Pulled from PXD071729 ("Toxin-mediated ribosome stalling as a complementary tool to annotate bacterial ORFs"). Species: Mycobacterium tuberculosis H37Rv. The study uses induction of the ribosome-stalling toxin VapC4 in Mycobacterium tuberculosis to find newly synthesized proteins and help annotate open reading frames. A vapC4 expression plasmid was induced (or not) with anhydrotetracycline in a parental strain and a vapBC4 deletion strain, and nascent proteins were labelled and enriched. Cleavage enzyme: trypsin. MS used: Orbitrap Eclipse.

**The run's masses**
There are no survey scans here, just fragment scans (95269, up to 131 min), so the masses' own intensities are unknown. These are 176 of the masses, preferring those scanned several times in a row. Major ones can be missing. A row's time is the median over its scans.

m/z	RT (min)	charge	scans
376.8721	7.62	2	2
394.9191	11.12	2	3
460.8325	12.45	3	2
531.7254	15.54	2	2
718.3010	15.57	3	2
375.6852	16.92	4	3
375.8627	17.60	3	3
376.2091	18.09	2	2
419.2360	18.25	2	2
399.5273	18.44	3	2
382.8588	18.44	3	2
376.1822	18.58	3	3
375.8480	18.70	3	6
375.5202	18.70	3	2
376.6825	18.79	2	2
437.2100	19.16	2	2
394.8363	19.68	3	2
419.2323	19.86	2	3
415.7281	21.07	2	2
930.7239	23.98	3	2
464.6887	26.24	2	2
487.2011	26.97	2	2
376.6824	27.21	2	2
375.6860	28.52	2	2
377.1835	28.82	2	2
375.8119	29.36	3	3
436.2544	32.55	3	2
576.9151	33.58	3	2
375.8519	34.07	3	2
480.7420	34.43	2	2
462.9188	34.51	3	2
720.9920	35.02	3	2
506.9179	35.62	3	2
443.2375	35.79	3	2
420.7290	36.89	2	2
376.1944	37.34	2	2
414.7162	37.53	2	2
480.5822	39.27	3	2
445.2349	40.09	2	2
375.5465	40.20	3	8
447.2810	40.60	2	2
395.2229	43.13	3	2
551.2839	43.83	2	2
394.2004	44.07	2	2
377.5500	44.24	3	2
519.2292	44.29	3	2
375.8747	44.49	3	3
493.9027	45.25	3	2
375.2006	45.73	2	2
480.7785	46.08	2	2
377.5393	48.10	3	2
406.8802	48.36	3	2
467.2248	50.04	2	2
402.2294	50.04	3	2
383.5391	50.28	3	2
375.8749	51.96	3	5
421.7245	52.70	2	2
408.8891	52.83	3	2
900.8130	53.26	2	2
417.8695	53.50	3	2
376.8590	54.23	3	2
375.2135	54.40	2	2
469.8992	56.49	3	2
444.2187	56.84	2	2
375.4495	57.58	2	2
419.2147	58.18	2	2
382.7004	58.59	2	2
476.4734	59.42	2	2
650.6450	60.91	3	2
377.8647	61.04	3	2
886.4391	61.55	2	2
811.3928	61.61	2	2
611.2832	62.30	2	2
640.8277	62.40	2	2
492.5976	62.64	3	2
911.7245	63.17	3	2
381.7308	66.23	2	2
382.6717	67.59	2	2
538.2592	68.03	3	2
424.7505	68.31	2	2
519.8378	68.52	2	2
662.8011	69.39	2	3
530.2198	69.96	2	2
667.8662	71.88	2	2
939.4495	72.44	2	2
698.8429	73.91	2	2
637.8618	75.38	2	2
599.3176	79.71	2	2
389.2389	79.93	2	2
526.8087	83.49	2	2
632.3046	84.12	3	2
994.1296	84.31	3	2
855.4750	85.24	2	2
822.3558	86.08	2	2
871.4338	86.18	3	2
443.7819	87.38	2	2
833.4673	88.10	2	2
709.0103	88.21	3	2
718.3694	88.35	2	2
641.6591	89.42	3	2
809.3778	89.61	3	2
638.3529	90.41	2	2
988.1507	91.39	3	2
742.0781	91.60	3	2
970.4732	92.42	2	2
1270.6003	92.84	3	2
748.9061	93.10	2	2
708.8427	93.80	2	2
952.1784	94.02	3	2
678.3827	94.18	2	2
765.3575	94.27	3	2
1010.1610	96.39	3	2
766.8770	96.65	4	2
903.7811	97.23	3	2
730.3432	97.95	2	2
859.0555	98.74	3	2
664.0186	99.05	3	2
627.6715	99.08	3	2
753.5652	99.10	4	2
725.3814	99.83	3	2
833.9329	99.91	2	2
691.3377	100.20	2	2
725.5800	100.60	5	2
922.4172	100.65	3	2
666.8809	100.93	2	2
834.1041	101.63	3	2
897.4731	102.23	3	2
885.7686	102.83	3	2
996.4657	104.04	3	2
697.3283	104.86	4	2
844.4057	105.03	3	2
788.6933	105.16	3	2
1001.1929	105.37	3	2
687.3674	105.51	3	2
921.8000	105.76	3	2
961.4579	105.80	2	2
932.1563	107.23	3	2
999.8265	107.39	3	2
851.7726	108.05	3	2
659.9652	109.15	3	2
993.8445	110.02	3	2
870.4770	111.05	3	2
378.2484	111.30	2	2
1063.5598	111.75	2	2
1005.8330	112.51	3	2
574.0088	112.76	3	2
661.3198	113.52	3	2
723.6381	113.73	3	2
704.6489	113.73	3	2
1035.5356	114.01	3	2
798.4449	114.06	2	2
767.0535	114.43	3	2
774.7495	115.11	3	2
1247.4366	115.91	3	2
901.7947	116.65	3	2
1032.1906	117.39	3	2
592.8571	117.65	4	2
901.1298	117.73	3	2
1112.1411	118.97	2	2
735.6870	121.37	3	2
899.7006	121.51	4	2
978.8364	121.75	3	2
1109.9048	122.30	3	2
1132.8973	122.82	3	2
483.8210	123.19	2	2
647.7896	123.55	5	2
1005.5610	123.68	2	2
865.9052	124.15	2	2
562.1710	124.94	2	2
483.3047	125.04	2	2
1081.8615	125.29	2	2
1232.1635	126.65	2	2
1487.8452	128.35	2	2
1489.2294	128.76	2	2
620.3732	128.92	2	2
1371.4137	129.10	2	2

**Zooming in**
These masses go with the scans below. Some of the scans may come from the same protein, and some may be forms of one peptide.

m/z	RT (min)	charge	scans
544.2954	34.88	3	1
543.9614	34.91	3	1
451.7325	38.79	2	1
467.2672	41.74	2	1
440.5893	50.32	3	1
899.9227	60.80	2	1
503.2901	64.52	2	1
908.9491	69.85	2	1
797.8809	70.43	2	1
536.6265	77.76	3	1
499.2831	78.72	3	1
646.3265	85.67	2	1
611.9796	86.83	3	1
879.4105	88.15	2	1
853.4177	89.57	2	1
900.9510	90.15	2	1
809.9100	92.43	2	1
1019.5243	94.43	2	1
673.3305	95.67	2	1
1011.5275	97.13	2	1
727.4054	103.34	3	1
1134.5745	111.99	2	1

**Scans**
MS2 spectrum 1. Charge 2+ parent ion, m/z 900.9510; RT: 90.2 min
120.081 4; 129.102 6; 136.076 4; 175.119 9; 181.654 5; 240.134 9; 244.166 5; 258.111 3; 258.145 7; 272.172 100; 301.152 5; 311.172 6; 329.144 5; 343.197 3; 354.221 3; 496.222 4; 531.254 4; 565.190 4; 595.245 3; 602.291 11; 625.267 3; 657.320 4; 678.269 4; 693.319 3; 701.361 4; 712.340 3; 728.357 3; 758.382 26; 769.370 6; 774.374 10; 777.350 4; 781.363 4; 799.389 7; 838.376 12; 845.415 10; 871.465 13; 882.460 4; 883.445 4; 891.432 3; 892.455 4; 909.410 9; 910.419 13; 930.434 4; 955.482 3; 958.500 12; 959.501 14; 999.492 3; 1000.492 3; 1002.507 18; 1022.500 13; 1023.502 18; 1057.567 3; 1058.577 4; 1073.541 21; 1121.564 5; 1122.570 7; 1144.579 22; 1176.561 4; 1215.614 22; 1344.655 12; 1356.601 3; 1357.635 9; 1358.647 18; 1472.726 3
Ion assignments: a(2) (129.102); y(1) (175.119); b(3)-H2O (240.134); int QE (258.111); b(3) (258.145); y(2) (272.172); int TAQ (301.152); b(4)-H2O (311.172); int AQE (329.144); y(5) (531.254); y(6) (602.291); b(7) (657.320); y(7) (701.361); b(8) (728.357); y(8) (758.382); b(9) (799.389); y(9) (871.465); b(10) (930.434); y(10) (1002.507); y(11) (1073.541); y(12) (1144.579); y(13) (1215.614); y(14) (1344.655); y(15) (1472.726)
Best match: GVTAQEAAAMIGVASGDPR, firm, 99%

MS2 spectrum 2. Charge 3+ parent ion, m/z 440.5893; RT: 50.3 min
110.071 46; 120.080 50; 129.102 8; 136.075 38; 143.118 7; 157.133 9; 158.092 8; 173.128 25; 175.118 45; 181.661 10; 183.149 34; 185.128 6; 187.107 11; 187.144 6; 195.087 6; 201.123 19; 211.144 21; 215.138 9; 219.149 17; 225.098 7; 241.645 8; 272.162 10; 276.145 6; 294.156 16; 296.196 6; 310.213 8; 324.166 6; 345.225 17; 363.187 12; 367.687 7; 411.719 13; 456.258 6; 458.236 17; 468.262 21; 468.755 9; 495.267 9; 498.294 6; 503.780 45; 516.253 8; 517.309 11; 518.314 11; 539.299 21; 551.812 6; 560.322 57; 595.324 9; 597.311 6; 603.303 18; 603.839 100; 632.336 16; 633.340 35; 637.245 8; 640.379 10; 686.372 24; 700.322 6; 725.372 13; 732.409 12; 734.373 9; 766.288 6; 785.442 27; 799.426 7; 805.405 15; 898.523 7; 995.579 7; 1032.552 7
Ion assignments: Imm-H (110.071); int LA-CO (157.133); y(1)-NH3 (158.092); a(2) (173.128); y(1) (175.118); int LA (185.128); b(2) (201.123); int SLA (272.162); b(3)-H2O (296.196); y(6)-NH3++ (367.687); y(7)++ (411.719); y(4) (458.236); y(8)++ (468.262); y(9)-NH3++ (495.267); y(9)++ (503.780); y(10)-NH3++ (551.812); y(10)++ (560.322); y(11)-NH3++ (595.324); y(5)-NH3 (597.311); y(11)++ (603.839); y(6)-NH3 (734.373); y(7)-NH3 (805.405)
Best match: ISLAIAHRPGER, firm, 99%
Probable second peptide in the scan: VSHPIVFGHAVR (3+), giving b(2) (187.107); b(3) (324.166); y(3) (345.225); y(6) (686.372); y(7) (785.442); y(8) (898.523); y(9) (995.579)

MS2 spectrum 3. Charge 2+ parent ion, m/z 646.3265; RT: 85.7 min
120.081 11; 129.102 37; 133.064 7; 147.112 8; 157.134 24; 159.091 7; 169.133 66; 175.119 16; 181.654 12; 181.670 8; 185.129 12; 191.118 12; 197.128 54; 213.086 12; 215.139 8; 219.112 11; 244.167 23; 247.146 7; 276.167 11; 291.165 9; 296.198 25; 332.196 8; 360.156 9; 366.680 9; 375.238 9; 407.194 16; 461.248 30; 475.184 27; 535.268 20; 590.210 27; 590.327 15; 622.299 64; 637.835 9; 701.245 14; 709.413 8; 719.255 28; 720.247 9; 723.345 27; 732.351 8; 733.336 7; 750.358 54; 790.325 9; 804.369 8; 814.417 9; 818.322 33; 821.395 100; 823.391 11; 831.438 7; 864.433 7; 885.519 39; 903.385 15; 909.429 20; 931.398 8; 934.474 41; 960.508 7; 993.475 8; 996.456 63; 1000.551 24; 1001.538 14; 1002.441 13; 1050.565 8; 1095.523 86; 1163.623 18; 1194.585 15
Ion assignments: Imm-F (120.081); Imm-W (159.091); a(2) (169.133); y(1) (175.119); b(2) (197.128); y(2) (276.167); b(3) (296.198); y(4) (461.248); y(6) (723.345); y(7) (909.429); y(8) (996.456); y(9) (1095.523); y(10) (1194.585)
Best match: PVVSWFDQGTR, firm, 99%

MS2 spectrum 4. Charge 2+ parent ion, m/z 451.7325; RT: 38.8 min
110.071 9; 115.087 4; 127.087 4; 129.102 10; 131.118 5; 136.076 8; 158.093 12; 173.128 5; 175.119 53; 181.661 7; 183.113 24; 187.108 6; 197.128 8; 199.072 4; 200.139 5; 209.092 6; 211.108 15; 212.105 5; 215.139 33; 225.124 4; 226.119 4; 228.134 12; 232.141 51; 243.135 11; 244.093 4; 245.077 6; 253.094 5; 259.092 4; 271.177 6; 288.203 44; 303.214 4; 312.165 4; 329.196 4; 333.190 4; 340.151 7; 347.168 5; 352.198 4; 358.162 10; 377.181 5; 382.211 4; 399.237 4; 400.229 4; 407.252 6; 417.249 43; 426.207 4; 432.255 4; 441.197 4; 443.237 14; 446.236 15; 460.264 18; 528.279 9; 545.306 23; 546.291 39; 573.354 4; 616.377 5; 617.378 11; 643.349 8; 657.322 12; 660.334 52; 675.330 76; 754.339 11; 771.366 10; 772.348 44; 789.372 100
Ion assignments: y(1)-NH3 (158.093); y(1) (175.119); a(2) (215.139); b(2)-H2O (225.124); y(2) (232.141); b(2) (243.135); int ED (245.077); b(3)-H2O (340.151); y(3) (347.168); b(3) (358.162); y(4) (446.236); y(5)-NH3 (528.279); y(5) (545.306); y(6) (660.334); y(7)-H2O (771.366); y(7)-NH3 (772.348); y(7) (789.372)
Best match: IEDVVDGR, firm, 99%

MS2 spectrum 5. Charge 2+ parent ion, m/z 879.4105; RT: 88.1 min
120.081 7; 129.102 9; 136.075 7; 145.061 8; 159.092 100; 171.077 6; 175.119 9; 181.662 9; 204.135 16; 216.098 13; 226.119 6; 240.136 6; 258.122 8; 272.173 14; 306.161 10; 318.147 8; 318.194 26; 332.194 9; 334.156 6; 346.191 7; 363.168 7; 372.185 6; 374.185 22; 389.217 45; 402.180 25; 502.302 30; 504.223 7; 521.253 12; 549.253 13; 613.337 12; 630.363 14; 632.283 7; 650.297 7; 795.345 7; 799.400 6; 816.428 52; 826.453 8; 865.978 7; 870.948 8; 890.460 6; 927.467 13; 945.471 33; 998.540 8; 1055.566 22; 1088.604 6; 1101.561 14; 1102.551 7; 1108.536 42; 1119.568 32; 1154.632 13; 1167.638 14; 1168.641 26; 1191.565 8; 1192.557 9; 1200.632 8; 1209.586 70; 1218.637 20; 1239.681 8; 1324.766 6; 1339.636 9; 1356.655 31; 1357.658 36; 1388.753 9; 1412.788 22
Ion assignments: Imm-F (120.081); y(1)-H2O (129.102); Imm-Y (136.075); b(2) (145.061); Imm-W (159.092); y(2) (204.135); b(3) (216.098); int WF-CO (306.161); y(3) (332.194); int WF (334.156); a(4) (374.185); y(4) (389.217); b(4) (402.180); y(5) (502.302); a(5) (521.253); b(5) (549.253); y(6)-NH3 (613.337); y(6) (630.363); b(6)-H2O (632.283); b(6) (650.297); b(7)-H2O (795.345); y(8)-NH3 (799.400); y(8) (816.428); y(9)-H2O (927.467); y(9) (945.471); y(10) (1108.536); y(11)-H2O (1191.565); y(11)-NH3 (1192.557); y(11) (1209.586); y(12)-NH3 (1339.636); y(12) (1356.655); y(12) isotope (1357.658)
Best match: SGAWFTYEGEQLGQGK, firm, 99%

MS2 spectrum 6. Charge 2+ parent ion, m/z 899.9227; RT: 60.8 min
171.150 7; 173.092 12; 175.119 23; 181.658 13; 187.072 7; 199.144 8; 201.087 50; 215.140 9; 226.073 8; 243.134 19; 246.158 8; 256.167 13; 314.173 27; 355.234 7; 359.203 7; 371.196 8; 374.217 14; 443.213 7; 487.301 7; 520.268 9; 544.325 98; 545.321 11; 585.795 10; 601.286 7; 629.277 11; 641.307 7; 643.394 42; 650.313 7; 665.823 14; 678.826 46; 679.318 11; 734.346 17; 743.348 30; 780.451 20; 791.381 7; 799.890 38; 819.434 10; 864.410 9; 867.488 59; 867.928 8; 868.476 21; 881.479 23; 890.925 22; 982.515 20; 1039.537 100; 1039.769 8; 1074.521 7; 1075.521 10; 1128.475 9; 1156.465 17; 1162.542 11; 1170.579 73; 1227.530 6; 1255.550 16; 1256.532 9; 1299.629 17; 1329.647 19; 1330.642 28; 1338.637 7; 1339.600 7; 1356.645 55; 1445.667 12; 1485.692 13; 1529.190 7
Ion assignments: a(2) (173.092); y(1) (175.119); int EG (187.072); b(2) (201.087); int EL-CO (215.140); int EL (243.134); y(2) (246.158); b(3) (314.173); y(3) (374.217); b(4) (443.213); y(4) (487.301); y(10)++ (520.268); y(5) (544.325); y(11)++ (585.795); a(6) (601.286); b(6) (629.277); y(12)-H2O++ (641.307); y(6) (643.394); y(12)++ (650.313); y(13)++ (678.826); y(14)-H2O++ (734.346); y(14)++ (743.348); y(7) (780.451); y(15)-NH3++ (791.381); y(15)++ (799.890); y(16)++ (864.410); y(8) (867.488); precursor-H2O++ (890.925); y(9) (982.515); y(10) (1039.537); a(11) (1128.475); b(11) (1156.465); y(11) (1170.579); b(12) (1255.550); y(12) (1299.629); y(13)-H2O (1338.637); y(13) (1356.645); y(14) (1485.692)
Best match: AELEGEMGDSHVGLQAR, firm, 99%

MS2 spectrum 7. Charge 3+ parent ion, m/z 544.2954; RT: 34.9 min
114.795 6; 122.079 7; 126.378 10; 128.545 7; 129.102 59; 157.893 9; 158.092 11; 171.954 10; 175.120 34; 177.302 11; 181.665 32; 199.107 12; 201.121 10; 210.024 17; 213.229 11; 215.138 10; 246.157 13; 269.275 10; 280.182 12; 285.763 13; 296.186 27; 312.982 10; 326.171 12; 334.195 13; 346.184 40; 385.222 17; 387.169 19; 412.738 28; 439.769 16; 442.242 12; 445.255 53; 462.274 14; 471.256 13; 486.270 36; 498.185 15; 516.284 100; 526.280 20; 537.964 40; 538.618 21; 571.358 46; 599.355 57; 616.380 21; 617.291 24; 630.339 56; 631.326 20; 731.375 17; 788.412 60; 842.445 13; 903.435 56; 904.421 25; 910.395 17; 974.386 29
Ion assignments: y(1)-NH3 (158.092); y(1) (175.120); int TL (215.138); y(3) (346.184); b(3) (385.222); b(7)-H2O++ (412.738); y(4) (445.255); b(4) (486.270); precursor-H2O+++ (537.964); a(5) (571.358); b(5) (599.355); y(6) (630.339); y(7) (731.375); y(8) (788.412); y(9) (903.435)
Best match: RVETLKDGTNAVGNR via the M+1 peak, firm, 99%

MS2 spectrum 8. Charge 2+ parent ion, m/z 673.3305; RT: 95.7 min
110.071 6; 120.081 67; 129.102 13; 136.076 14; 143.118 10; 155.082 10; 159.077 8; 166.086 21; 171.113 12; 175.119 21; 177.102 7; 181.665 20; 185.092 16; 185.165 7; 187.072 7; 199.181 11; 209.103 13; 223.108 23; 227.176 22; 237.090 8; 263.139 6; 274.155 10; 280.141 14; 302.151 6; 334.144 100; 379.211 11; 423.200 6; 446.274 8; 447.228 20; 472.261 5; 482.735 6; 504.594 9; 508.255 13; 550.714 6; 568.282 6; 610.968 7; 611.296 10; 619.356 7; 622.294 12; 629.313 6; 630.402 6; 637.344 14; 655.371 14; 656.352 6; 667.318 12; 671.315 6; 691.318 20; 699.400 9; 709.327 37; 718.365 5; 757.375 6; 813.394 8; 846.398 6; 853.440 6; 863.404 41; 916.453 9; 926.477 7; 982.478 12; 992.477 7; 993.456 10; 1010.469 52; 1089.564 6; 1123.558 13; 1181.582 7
Ion assignments: Imm-H (110.071); Imm-F (120.081); int AV-CO (143.118); int PG (155.082); y(1) (166.086); int AV (171.113); int SP (185.092); b(2) (209.103); y(2) (223.108); b(3) (280.141); int PGF (302.151); b(4) (379.211); b(9)-H2O++ (423.200); b(5) (508.255); b(6) (622.294); y(6) (637.344); b(7)-H2O (691.318); b(7) (709.327); b(9) (863.404); a(10) (982.478); b(10)-NH3 (993.456); b(10) (1010.469); b(11) (1123.558)
Best match: AHAVENSPGFLGF, firm, 99%

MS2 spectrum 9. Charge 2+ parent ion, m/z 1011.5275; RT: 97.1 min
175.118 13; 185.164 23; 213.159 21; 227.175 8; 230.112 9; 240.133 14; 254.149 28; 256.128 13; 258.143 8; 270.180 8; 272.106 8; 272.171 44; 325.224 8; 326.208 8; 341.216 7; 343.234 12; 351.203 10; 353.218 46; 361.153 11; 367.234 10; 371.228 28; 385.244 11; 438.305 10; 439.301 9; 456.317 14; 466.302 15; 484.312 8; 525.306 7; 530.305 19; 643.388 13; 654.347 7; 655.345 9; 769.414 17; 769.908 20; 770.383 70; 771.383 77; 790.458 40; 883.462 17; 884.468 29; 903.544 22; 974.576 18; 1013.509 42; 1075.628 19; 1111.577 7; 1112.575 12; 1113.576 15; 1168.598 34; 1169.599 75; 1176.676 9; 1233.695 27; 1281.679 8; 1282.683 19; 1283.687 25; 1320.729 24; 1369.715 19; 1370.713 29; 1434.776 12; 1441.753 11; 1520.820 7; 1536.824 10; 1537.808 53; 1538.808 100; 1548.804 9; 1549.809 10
Ion assignments: y(1) (175.118); b(3)-H2O (272.106); b(4) (361.153); y(4) (530.305); y(5) (643.388); y(6) (790.458); y(7) (903.544); y(8) (974.576); y(9) (1075.628); y(10) (1176.676); y(11) (1233.695); y(12) (1320.729); y(13) (1434.776); y(14) (1548.804); y(14) isotope (1549.809)
Best match: MTGALNNSGTTAIFINQLR, firm, 99%
Probable second peptide in the scan: LVGTLPASLGVEIPANSEPR (2+), giving b(2) (213.159); b(3) (270.180); y(2) (272.171); b(4) (371.228); b(5) (484.312); y(7) (770.383); y(8) (883.462); y(10) (1111.577); y(11) (1168.598); y(12) (1281.679)

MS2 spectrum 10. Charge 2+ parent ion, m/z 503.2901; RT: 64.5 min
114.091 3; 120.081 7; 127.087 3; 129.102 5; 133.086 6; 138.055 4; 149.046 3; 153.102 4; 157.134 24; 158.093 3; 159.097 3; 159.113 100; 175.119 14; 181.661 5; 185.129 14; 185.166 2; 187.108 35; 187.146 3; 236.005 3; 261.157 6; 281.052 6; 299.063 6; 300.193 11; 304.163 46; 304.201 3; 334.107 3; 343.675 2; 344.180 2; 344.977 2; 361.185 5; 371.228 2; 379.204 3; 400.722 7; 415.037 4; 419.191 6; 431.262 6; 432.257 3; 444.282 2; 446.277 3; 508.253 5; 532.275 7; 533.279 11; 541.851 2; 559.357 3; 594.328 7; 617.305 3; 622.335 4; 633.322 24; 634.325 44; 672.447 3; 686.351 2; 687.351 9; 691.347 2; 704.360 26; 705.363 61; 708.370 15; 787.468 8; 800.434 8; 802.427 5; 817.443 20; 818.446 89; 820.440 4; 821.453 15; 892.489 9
Ion assignments: y(1)-H2O (129.102); a(2) (157.134); b(2) (185.129); y(2) (261.157); y(4) (431.262); y(5) (594.328); y(6)-NH3 (691.347); y(6) (708.370); y(7) (821.453); y(8) (892.489)
Best match: LAINYGLNK, good, 90%
Probable second peptide in the scan: SVLATLDER (2+), giving y(1) (175.119); b(2) (187.108); b(3) (300.193); y(2) (304.163); b(4) (371.228); y(3) (419.191); y(4) (532.275); y(5) (633.322); y(6) (704.360); y(7) (817.443)

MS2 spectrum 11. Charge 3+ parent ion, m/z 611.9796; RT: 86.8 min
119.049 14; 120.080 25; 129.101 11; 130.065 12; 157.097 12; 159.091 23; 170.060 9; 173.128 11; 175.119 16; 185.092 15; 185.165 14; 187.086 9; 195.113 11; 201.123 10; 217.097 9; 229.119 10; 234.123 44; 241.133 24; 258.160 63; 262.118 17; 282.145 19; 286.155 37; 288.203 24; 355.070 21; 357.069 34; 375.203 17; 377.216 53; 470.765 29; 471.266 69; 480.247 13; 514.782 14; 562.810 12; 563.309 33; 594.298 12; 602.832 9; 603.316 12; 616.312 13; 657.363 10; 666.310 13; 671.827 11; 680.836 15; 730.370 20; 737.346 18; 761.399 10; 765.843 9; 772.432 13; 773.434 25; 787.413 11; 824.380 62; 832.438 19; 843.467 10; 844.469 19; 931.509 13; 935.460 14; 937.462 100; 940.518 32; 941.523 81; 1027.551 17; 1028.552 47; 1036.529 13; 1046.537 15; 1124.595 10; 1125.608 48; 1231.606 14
Ion assignments: Imm-F (120.080); y(1)-H2O (129.101); a(2) (234.123); b(2) (262.118); b(3) (375.203); b(5) (603.316); y(11)++ (616.312); y(12)-H2O++ (671.827); y(12)++ (680.836); y(13)++ (730.370); y(6) (761.399); y(7) (832.438); y(8) (931.509); y(9) (1046.537); y(11) (1231.606)
Best match: NFLVENADVADEIEKK, firm, 99%
Probable second peptide in the scan: WVISAGEFGEK (2+), giving b(2) (286.155); y(4) (480.247); y(6) (666.310); y(7) (737.346); y(8) (824.380); y(9) (937.462); y(10) (1036.529)

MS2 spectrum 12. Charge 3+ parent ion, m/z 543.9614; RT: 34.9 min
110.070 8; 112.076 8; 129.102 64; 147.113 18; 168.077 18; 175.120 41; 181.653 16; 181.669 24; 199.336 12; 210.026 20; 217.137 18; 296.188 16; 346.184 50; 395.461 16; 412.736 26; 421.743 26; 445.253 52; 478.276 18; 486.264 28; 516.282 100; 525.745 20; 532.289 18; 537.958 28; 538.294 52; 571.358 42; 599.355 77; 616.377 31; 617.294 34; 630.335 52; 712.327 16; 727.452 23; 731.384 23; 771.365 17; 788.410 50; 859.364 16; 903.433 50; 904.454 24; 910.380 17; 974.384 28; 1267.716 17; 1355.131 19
Ion assignments: y(1) (175.120); y(3) (346.184); b(7)-H2O++ (412.736); b(7)++ (421.743); y(4) (445.253); b(4) (486.264); precursor-H2O+++ (537.958); precursor-NH3+++ (538.294); a(5) (571.358); b(5) (599.355); y(6) (630.335); b(6) (727.452); y(7) (731.384); y(8) (788.410); y(9) (903.433)
Best match: RVETLKDGTNAVGNR, firm, 99%

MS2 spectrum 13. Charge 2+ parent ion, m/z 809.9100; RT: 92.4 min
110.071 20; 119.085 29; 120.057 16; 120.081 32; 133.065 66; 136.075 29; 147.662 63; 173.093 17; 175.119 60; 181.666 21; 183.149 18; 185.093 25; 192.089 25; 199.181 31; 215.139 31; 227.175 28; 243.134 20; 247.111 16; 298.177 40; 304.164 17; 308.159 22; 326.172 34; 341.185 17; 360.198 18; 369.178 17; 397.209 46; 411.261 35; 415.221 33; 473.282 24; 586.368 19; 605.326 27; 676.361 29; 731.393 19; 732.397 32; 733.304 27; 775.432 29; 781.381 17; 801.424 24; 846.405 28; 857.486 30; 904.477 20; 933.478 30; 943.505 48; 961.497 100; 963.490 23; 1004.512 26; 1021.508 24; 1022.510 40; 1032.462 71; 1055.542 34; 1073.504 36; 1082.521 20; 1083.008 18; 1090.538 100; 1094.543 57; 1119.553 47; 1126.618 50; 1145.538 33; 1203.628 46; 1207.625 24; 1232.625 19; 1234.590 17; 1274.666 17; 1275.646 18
Ion assignments: y(1) (175.119); b(4)-H2O (369.178); y(5) (586.368); y(8) (857.486); y(9) (1004.512); y(10)-CH4SO (1055.542); y(10) (1119.553); y(11) (1232.625)
Best match: EGSLIDM[Oxidation]GVDQGLIR, good, 90%
Probable second peptide in the scan: EITALEGEVATLSER (2+), giving b(2) (243.134); y(2) (304.164); b(4) (415.221); y(5) (605.326); y(6) (676.361); y(7) (775.432); y(8) (904.477); y(9) (961.497); y(10) (1090.538); y(11) (1203.628); y(12) (1274.666)

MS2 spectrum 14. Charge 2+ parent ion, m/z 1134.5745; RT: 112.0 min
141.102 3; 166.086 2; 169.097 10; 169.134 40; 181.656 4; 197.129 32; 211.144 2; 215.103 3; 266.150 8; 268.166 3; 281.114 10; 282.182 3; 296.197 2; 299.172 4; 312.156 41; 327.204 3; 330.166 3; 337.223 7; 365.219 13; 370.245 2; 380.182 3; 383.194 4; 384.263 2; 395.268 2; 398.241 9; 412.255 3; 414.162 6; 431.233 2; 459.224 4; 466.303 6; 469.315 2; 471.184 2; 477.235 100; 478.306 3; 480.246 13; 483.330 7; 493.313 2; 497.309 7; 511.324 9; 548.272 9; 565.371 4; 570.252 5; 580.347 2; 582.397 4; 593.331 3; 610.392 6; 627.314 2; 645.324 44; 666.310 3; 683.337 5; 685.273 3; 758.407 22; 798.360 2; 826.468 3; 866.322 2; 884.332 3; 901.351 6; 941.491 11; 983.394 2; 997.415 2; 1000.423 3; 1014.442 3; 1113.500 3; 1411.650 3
Ion assignments: int PA-CO (141.102); y(1) (166.086); int PA (169.097); int PV-CO (169.134); int PV (197.129); int LP (211.144); int VD (215.103); int PAP (266.150); int APV (268.166); y(2) (281.114); int LPA (282.182); int GIGA (299.172); int PVD (312.156); int GAVV (327.204); int PAPV (365.219); y(3) (380.182); int APVD (383.194); a(5) (384.263); b(5) (412.255); int DPSN (414.162); y(4)-H2O (459.224); int PSNDG (471.184); y(4) (477.235); int PAPVD (480.246); a(6) (483.330); b(6)-H2O (493.313); b(6) (511.324); y(5) (548.272); int PSNDGV (570.252); a(7) (582.397); b(7) (610.392); y(6)-H2O (627.314); y(6) (645.324); y(7) (758.407); b(9) (826.468); b(10) (941.491)
Best match: LGIGAVVTDDPSNDGVLPAPVDF, firm, 99%

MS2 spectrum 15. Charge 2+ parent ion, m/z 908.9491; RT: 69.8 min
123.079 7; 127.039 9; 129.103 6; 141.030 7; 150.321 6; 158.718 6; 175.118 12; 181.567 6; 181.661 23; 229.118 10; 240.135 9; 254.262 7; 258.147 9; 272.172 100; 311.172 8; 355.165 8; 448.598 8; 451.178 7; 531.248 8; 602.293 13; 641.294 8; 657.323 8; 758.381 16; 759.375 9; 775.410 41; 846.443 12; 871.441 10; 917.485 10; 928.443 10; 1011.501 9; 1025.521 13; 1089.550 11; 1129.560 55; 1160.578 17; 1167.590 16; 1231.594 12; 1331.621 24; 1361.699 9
Relative to scan 1, the neutral mass is about 16.00 Da heavier. The peaks in common include scan 1's b(3), b(7), y(1), y(2), y(5), y(6) and y(8). Moved by the same mass: scan 1's y(11) to 1089.550, y(12) to 1160.578, y(13) to 1231.594.
Ion assignments: a(2) (129.103); y(1) (175.118); b(3)-H2O (240.135); b(3) (258.147); y(2) (272.172); b(4)-H2O (311.172); y(5) (531.248); y(6) (602.293); b(7) (657.323); y(8) (758.381); y(18)-H2O++ (871.441); y(11) (1089.550); y(12) (1160.578); y(13) (1231.594)
Best match: GVTAQEAAAM[Oxidation]IGVASGDPR, firm, 99%

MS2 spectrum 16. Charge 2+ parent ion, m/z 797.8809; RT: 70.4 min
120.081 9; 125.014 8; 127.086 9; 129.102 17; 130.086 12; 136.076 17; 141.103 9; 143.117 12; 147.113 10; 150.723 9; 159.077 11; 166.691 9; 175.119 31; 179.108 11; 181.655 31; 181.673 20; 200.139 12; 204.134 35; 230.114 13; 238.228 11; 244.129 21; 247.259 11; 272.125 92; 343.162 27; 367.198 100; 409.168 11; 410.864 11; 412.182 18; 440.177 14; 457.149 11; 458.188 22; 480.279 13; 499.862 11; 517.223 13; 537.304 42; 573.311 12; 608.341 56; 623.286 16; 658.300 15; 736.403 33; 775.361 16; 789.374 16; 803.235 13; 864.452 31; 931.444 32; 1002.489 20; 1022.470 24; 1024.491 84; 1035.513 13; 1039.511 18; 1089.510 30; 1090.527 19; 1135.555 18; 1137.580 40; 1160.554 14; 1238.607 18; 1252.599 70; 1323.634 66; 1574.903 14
Ion assignments: y(1)-H2O (129.102); y(1)-NH3 (130.086); Imm-Y (136.076); y(1) (147.113); y(2) (204.134); a(3) (244.129); b(3) (272.125); b(4) (343.162); y(3) (367.198); b(5)-H2O (440.177); b(5) (458.188); y(4) (480.279); y(5) (537.304); y(6) (608.341); y(7) (736.403); precursor-NH3++ (789.374); y(8) (864.452); y(9) (1024.491); y(10) (1137.580); y(11) (1252.599); y(12) (1323.634)
Best match: N[Deamidated]GVADLC[Carbamidomethyl]QQAGIYGK, firm, 98%

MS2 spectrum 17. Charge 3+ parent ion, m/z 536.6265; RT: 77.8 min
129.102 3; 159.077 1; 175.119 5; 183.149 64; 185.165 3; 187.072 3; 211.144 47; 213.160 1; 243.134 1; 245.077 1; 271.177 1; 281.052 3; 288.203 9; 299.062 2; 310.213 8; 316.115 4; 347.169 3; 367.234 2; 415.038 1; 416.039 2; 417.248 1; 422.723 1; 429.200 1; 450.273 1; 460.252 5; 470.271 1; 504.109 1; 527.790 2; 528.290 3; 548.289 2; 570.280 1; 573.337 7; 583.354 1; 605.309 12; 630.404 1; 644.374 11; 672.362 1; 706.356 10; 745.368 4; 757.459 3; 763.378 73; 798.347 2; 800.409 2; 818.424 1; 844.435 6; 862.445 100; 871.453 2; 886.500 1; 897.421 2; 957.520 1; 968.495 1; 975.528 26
Ion assignments: y(1)-H2O (129.102); a(3) (271.177); y(6) (672.362); y(8) (800.409); y(9) (871.453); y(10) (968.495); b(11)-H2O (975.528)
Best match: INAIEVPAGAGPELEK, good, 90%
Probable second peptide in the scan: ADELAILGDR (2+), giving y(1) (175.119); b(2) (187.072); b(3) (316.115); y(3) (347.169); b(4) (429.200); y(4) (460.252); y(5) (573.337); y(6) (644.374); y(7) (757.459); y(8) (886.500)

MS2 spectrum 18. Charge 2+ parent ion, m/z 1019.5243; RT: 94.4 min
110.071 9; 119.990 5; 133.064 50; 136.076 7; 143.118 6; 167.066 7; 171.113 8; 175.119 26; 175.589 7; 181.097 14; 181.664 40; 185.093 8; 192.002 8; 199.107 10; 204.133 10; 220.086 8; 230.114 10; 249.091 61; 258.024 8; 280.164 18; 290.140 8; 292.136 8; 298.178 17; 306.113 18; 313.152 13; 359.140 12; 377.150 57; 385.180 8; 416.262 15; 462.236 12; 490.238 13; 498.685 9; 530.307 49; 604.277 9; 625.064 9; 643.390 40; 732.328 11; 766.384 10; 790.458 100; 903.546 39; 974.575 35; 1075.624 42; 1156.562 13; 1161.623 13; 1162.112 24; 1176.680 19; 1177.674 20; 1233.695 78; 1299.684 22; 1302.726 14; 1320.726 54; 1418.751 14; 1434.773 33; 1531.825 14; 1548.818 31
Compared with scan 9, the neutral mass is about 15.99 Da heavier. The peaks in common include that scan's y(7), y(8), y(9), y(10), y(11), y(12), y(13) and y(14). Moved by the same mass: that scan's b(4) to 377.150.
Ion assignments: y(1) (175.119); b(2)-CH4SO (185.093); int TGA (230.114); b(2) (249.091); b(3) (306.113); b(4)-CH4SO (313.152); b(4)-H2O (359.140); b(4) (377.150); y(3) (416.262); a(5) (462.236); b(5) (490.238); y(4) (530.307); b(6) (604.277); y(5) (643.390); y(6) (790.458); y(7) (903.546); y(8) (974.575); y(9) (1075.624); y(10) (1176.680); y(10) isotope (1177.674); y(11) (1233.695); y(12)-H2O (1302.726); y(12) (1320.726); y(13) (1434.773); y(14) (1548.818)
Best match: M[Oxidation]TGALNNSGTTAIFINQLR, firm, 99%

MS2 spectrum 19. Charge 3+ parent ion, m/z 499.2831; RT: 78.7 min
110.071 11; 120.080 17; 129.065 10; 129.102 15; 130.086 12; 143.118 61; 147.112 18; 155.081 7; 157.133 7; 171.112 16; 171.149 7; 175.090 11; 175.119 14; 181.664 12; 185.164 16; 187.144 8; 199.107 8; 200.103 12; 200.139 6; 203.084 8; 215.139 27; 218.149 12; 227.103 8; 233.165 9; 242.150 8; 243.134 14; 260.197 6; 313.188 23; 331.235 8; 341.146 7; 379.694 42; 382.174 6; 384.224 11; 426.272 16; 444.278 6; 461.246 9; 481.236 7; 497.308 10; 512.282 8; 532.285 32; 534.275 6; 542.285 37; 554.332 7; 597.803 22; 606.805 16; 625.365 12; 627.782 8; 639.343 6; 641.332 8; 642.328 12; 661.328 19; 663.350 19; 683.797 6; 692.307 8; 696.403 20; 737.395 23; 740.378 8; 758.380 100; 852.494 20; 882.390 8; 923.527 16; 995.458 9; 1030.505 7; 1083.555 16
Ion assignments: b(2) (129.065); y(1) (175.119); b(3) (200.103); b(4) (313.188); y(7)++ (379.694); b(5) (426.272); y(4) (461.246); y(5) (532.285); b(6) (554.332); b(7) (625.365); y(6) (661.328); y(7)-H2O (740.378); y(7) (758.380)
Best match: GAALIQAIPEATQGR, good, 90%

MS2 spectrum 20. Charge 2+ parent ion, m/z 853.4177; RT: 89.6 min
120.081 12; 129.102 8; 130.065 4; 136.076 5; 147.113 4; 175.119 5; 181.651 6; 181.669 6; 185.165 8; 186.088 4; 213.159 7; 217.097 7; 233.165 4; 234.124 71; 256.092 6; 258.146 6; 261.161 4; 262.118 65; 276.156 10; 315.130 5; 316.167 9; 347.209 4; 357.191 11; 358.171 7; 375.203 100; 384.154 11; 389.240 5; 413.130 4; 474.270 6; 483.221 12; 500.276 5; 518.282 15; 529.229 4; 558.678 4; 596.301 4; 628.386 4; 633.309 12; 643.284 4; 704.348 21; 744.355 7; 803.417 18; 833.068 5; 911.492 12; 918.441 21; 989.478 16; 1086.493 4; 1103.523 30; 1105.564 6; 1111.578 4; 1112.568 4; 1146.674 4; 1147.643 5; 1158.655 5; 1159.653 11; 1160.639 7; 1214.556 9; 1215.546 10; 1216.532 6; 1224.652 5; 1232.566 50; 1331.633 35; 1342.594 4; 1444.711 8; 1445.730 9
Compared with scan 11, the neutral mass is about 128.10 Da lighter. The peaks in common include that scan's b(2) and b(3). Moved by the same mass: scan 11's y(6) to 633.309 (y(5) here), y(7) to 704.348 (y(6) here), y(8) to 803.417 (y(7) here), y(9) to 918.441 (y(8) here), y(11) to 1103.523 (y(10) here).
Ion assignments: Imm-F (120.081); y(1)-H2O (129.102); y(1) (147.113); int LV-CO (185.165); int NA (186.088); int LV (213.159); int FL-CO (233.165); a(2) (234.124); y(2)-H2O (258.146); int FL (261.161); b(2) (262.118); y(2) (276.156); int ENA (315.130); a(3) (347.209); b(3)-H2O (357.191); b(3) (375.203); y(3) (389.240); b(4) (474.270); y(4)-H2O (500.276); y(4) (518.282); y(5) (633.309); y(6) (704.348); y(7) (803.417); y(8) (918.441); y(9) (989.478); y(10)-NH3 (1086.493); y(10) (1103.523); y(11)-H2O (1214.556); y(11)-NH3 (1215.546); y(11) (1232.566); y(12) (1331.633); y(13) (1444.711)
Best match: NFLVENADVADEIEK, firm, 99%

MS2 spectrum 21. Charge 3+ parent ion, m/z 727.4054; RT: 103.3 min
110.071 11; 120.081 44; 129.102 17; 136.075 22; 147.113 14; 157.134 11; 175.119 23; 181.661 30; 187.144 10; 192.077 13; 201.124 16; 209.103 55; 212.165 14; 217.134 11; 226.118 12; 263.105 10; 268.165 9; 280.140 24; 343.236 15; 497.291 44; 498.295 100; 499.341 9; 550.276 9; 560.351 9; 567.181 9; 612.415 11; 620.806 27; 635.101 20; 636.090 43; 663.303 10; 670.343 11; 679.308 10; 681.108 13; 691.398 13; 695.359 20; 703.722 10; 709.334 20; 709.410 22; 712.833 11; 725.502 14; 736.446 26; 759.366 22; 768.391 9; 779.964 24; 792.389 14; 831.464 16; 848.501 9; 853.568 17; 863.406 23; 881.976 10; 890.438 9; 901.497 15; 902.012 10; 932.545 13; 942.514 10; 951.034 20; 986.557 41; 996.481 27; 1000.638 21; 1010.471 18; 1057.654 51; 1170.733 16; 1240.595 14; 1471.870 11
Against scan 8, the neutral mass is about 834.55 Da heavier. Shared peaks include that scan's b(2), b(3), b(7), b(9) and b(10). Shifted by that mass: scan 8's y(1) to 1000.638 (y(8) here), y(2) to 1057.654 (y(9) here), y(6) to 1471.870 (y(13) here).
Ion assignments: Imm-H (110.071); Imm-F (120.081); y(1)-H2O (129.102); y(1) (147.113); b(2) (209.103); b(3) (280.140); y(3) (343.236); y(4) (499.341); y(5) (612.415); y(19)+++ (703.722); b(7) (709.334); y(6) (725.502); y(13)++ (736.446); y(14)++ (779.964); y(7) (853.568); b(9) (863.406); y(16)++ (901.497); y(17)-NH3++ (942.514); y(17)++ (951.034); y(18)++ (986.557); y(8) (1000.638); b(10) (1010.471); y(9) (1057.654); y(10) (1170.733); y(13) (1471.870)
Best match: AHAVENSPGFLGFQLLRPVK, firm, 99%

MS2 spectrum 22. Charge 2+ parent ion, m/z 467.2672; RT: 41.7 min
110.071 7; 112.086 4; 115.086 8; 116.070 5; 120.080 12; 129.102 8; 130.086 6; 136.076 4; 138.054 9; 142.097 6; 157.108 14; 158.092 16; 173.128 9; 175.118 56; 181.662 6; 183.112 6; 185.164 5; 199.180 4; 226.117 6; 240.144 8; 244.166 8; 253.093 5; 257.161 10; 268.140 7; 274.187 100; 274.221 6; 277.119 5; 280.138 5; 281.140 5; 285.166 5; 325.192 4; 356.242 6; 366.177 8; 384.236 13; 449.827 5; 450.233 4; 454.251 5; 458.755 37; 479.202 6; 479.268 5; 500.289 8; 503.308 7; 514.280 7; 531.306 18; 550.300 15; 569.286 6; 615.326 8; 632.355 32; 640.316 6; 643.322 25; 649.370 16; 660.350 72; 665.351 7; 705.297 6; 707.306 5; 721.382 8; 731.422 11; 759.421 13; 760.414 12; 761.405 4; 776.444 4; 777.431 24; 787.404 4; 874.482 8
Ion assignments: Imm-R-NH3 (112.086); Imm-F (120.080); y(1)-H2O (157.108); y(1)-NH3 (158.092); y(1) (175.118); y(2)-NH3 (257.161); b(2)-NH3 (268.140); y(2) (274.187); int FE (277.119); b(2) (285.166); y(5)++ (325.192); a(3) (356.242); b(3) (384.236); precursor-NH3++ (458.755); a(4) (503.308); b(4)-NH3 (514.280); b(4) (531.306); y(4) (550.300); a(5) (632.355); b(5)-NH3 (643.322); y(5) (649.370); b(5) (660.350); a(6) (731.422); b(6) (759.421); y(6)-NH3 (760.414); y(6) (777.431)
Best match: RQVFEVR, firm, 99%

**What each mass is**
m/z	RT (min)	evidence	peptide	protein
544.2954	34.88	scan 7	RVETLKDGTNAVGNR via the M+1 peak	recA
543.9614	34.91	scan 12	RVETLKDGTNAVGNR	recA
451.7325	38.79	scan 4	IEDVVDGR	recA
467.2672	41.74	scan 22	RQVFEVR	recA
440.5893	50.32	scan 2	ISLAIAHRPGER	recA
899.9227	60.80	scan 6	AELEGEMGDSHVGLQAR	recA
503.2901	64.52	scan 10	LAINYGLNK	htdZ
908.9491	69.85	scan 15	GVTAQEAAAM[Oxidation]IGVASGDPR	recA
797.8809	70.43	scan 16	N[Deamidated]GVADLC[Carbamidomethyl]QQAGIYGK	recA
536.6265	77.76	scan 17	INAIEVPAGAGPELEK	mhuD
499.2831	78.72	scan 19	GAALIQAIPEATQGR	recA
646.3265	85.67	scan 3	PVVSWFDQGTR	recA
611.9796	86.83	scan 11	NFLVENADVADEIEKK	recA
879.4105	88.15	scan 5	SGAWFTYEGEQLGQGK	recA
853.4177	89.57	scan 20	NFLVENADVADEIEK	recA
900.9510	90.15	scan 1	GVTAQEAAAMIGVASGDPR	recA
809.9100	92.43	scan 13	EGSLIDM[Oxidation]GVDQGLIR	recA
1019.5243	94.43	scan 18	M[Oxidation]TGALNNSGTTAIFINQLR	recA
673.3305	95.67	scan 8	AHAVENSPGFLGF	mhuD
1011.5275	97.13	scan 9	MTGALNNSGTTAIFINQLR	recA
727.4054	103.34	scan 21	AHAVENSPGFLGFQLLRPVK	mhuD
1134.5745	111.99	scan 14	LGIGAVVTDDPSNDGVLPAPVDF	recA

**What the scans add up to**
- Scans 1, 2, 3, 4, 5, 6, 7, 9, 11, 12, 13, 14, 15, 16, 18, 19, 20 and 22: 15 peptides of Protein RecA (recA, P9WHJ3). These scans cover residues 154-170, 179-197, 228-242, 270-277, 295-305, 415-441, 534-540, 561-575, 600-618, 712-726, 728-743, 748-763 and 768-790 of its 790 residues.
- Scans 8, 17 and 21: 3 peptides of Heme oxygenase (mycobilin-producing) (mhuD, P9WKH3). These scans cover residues 6-21 and 27-46 of its 105 residues.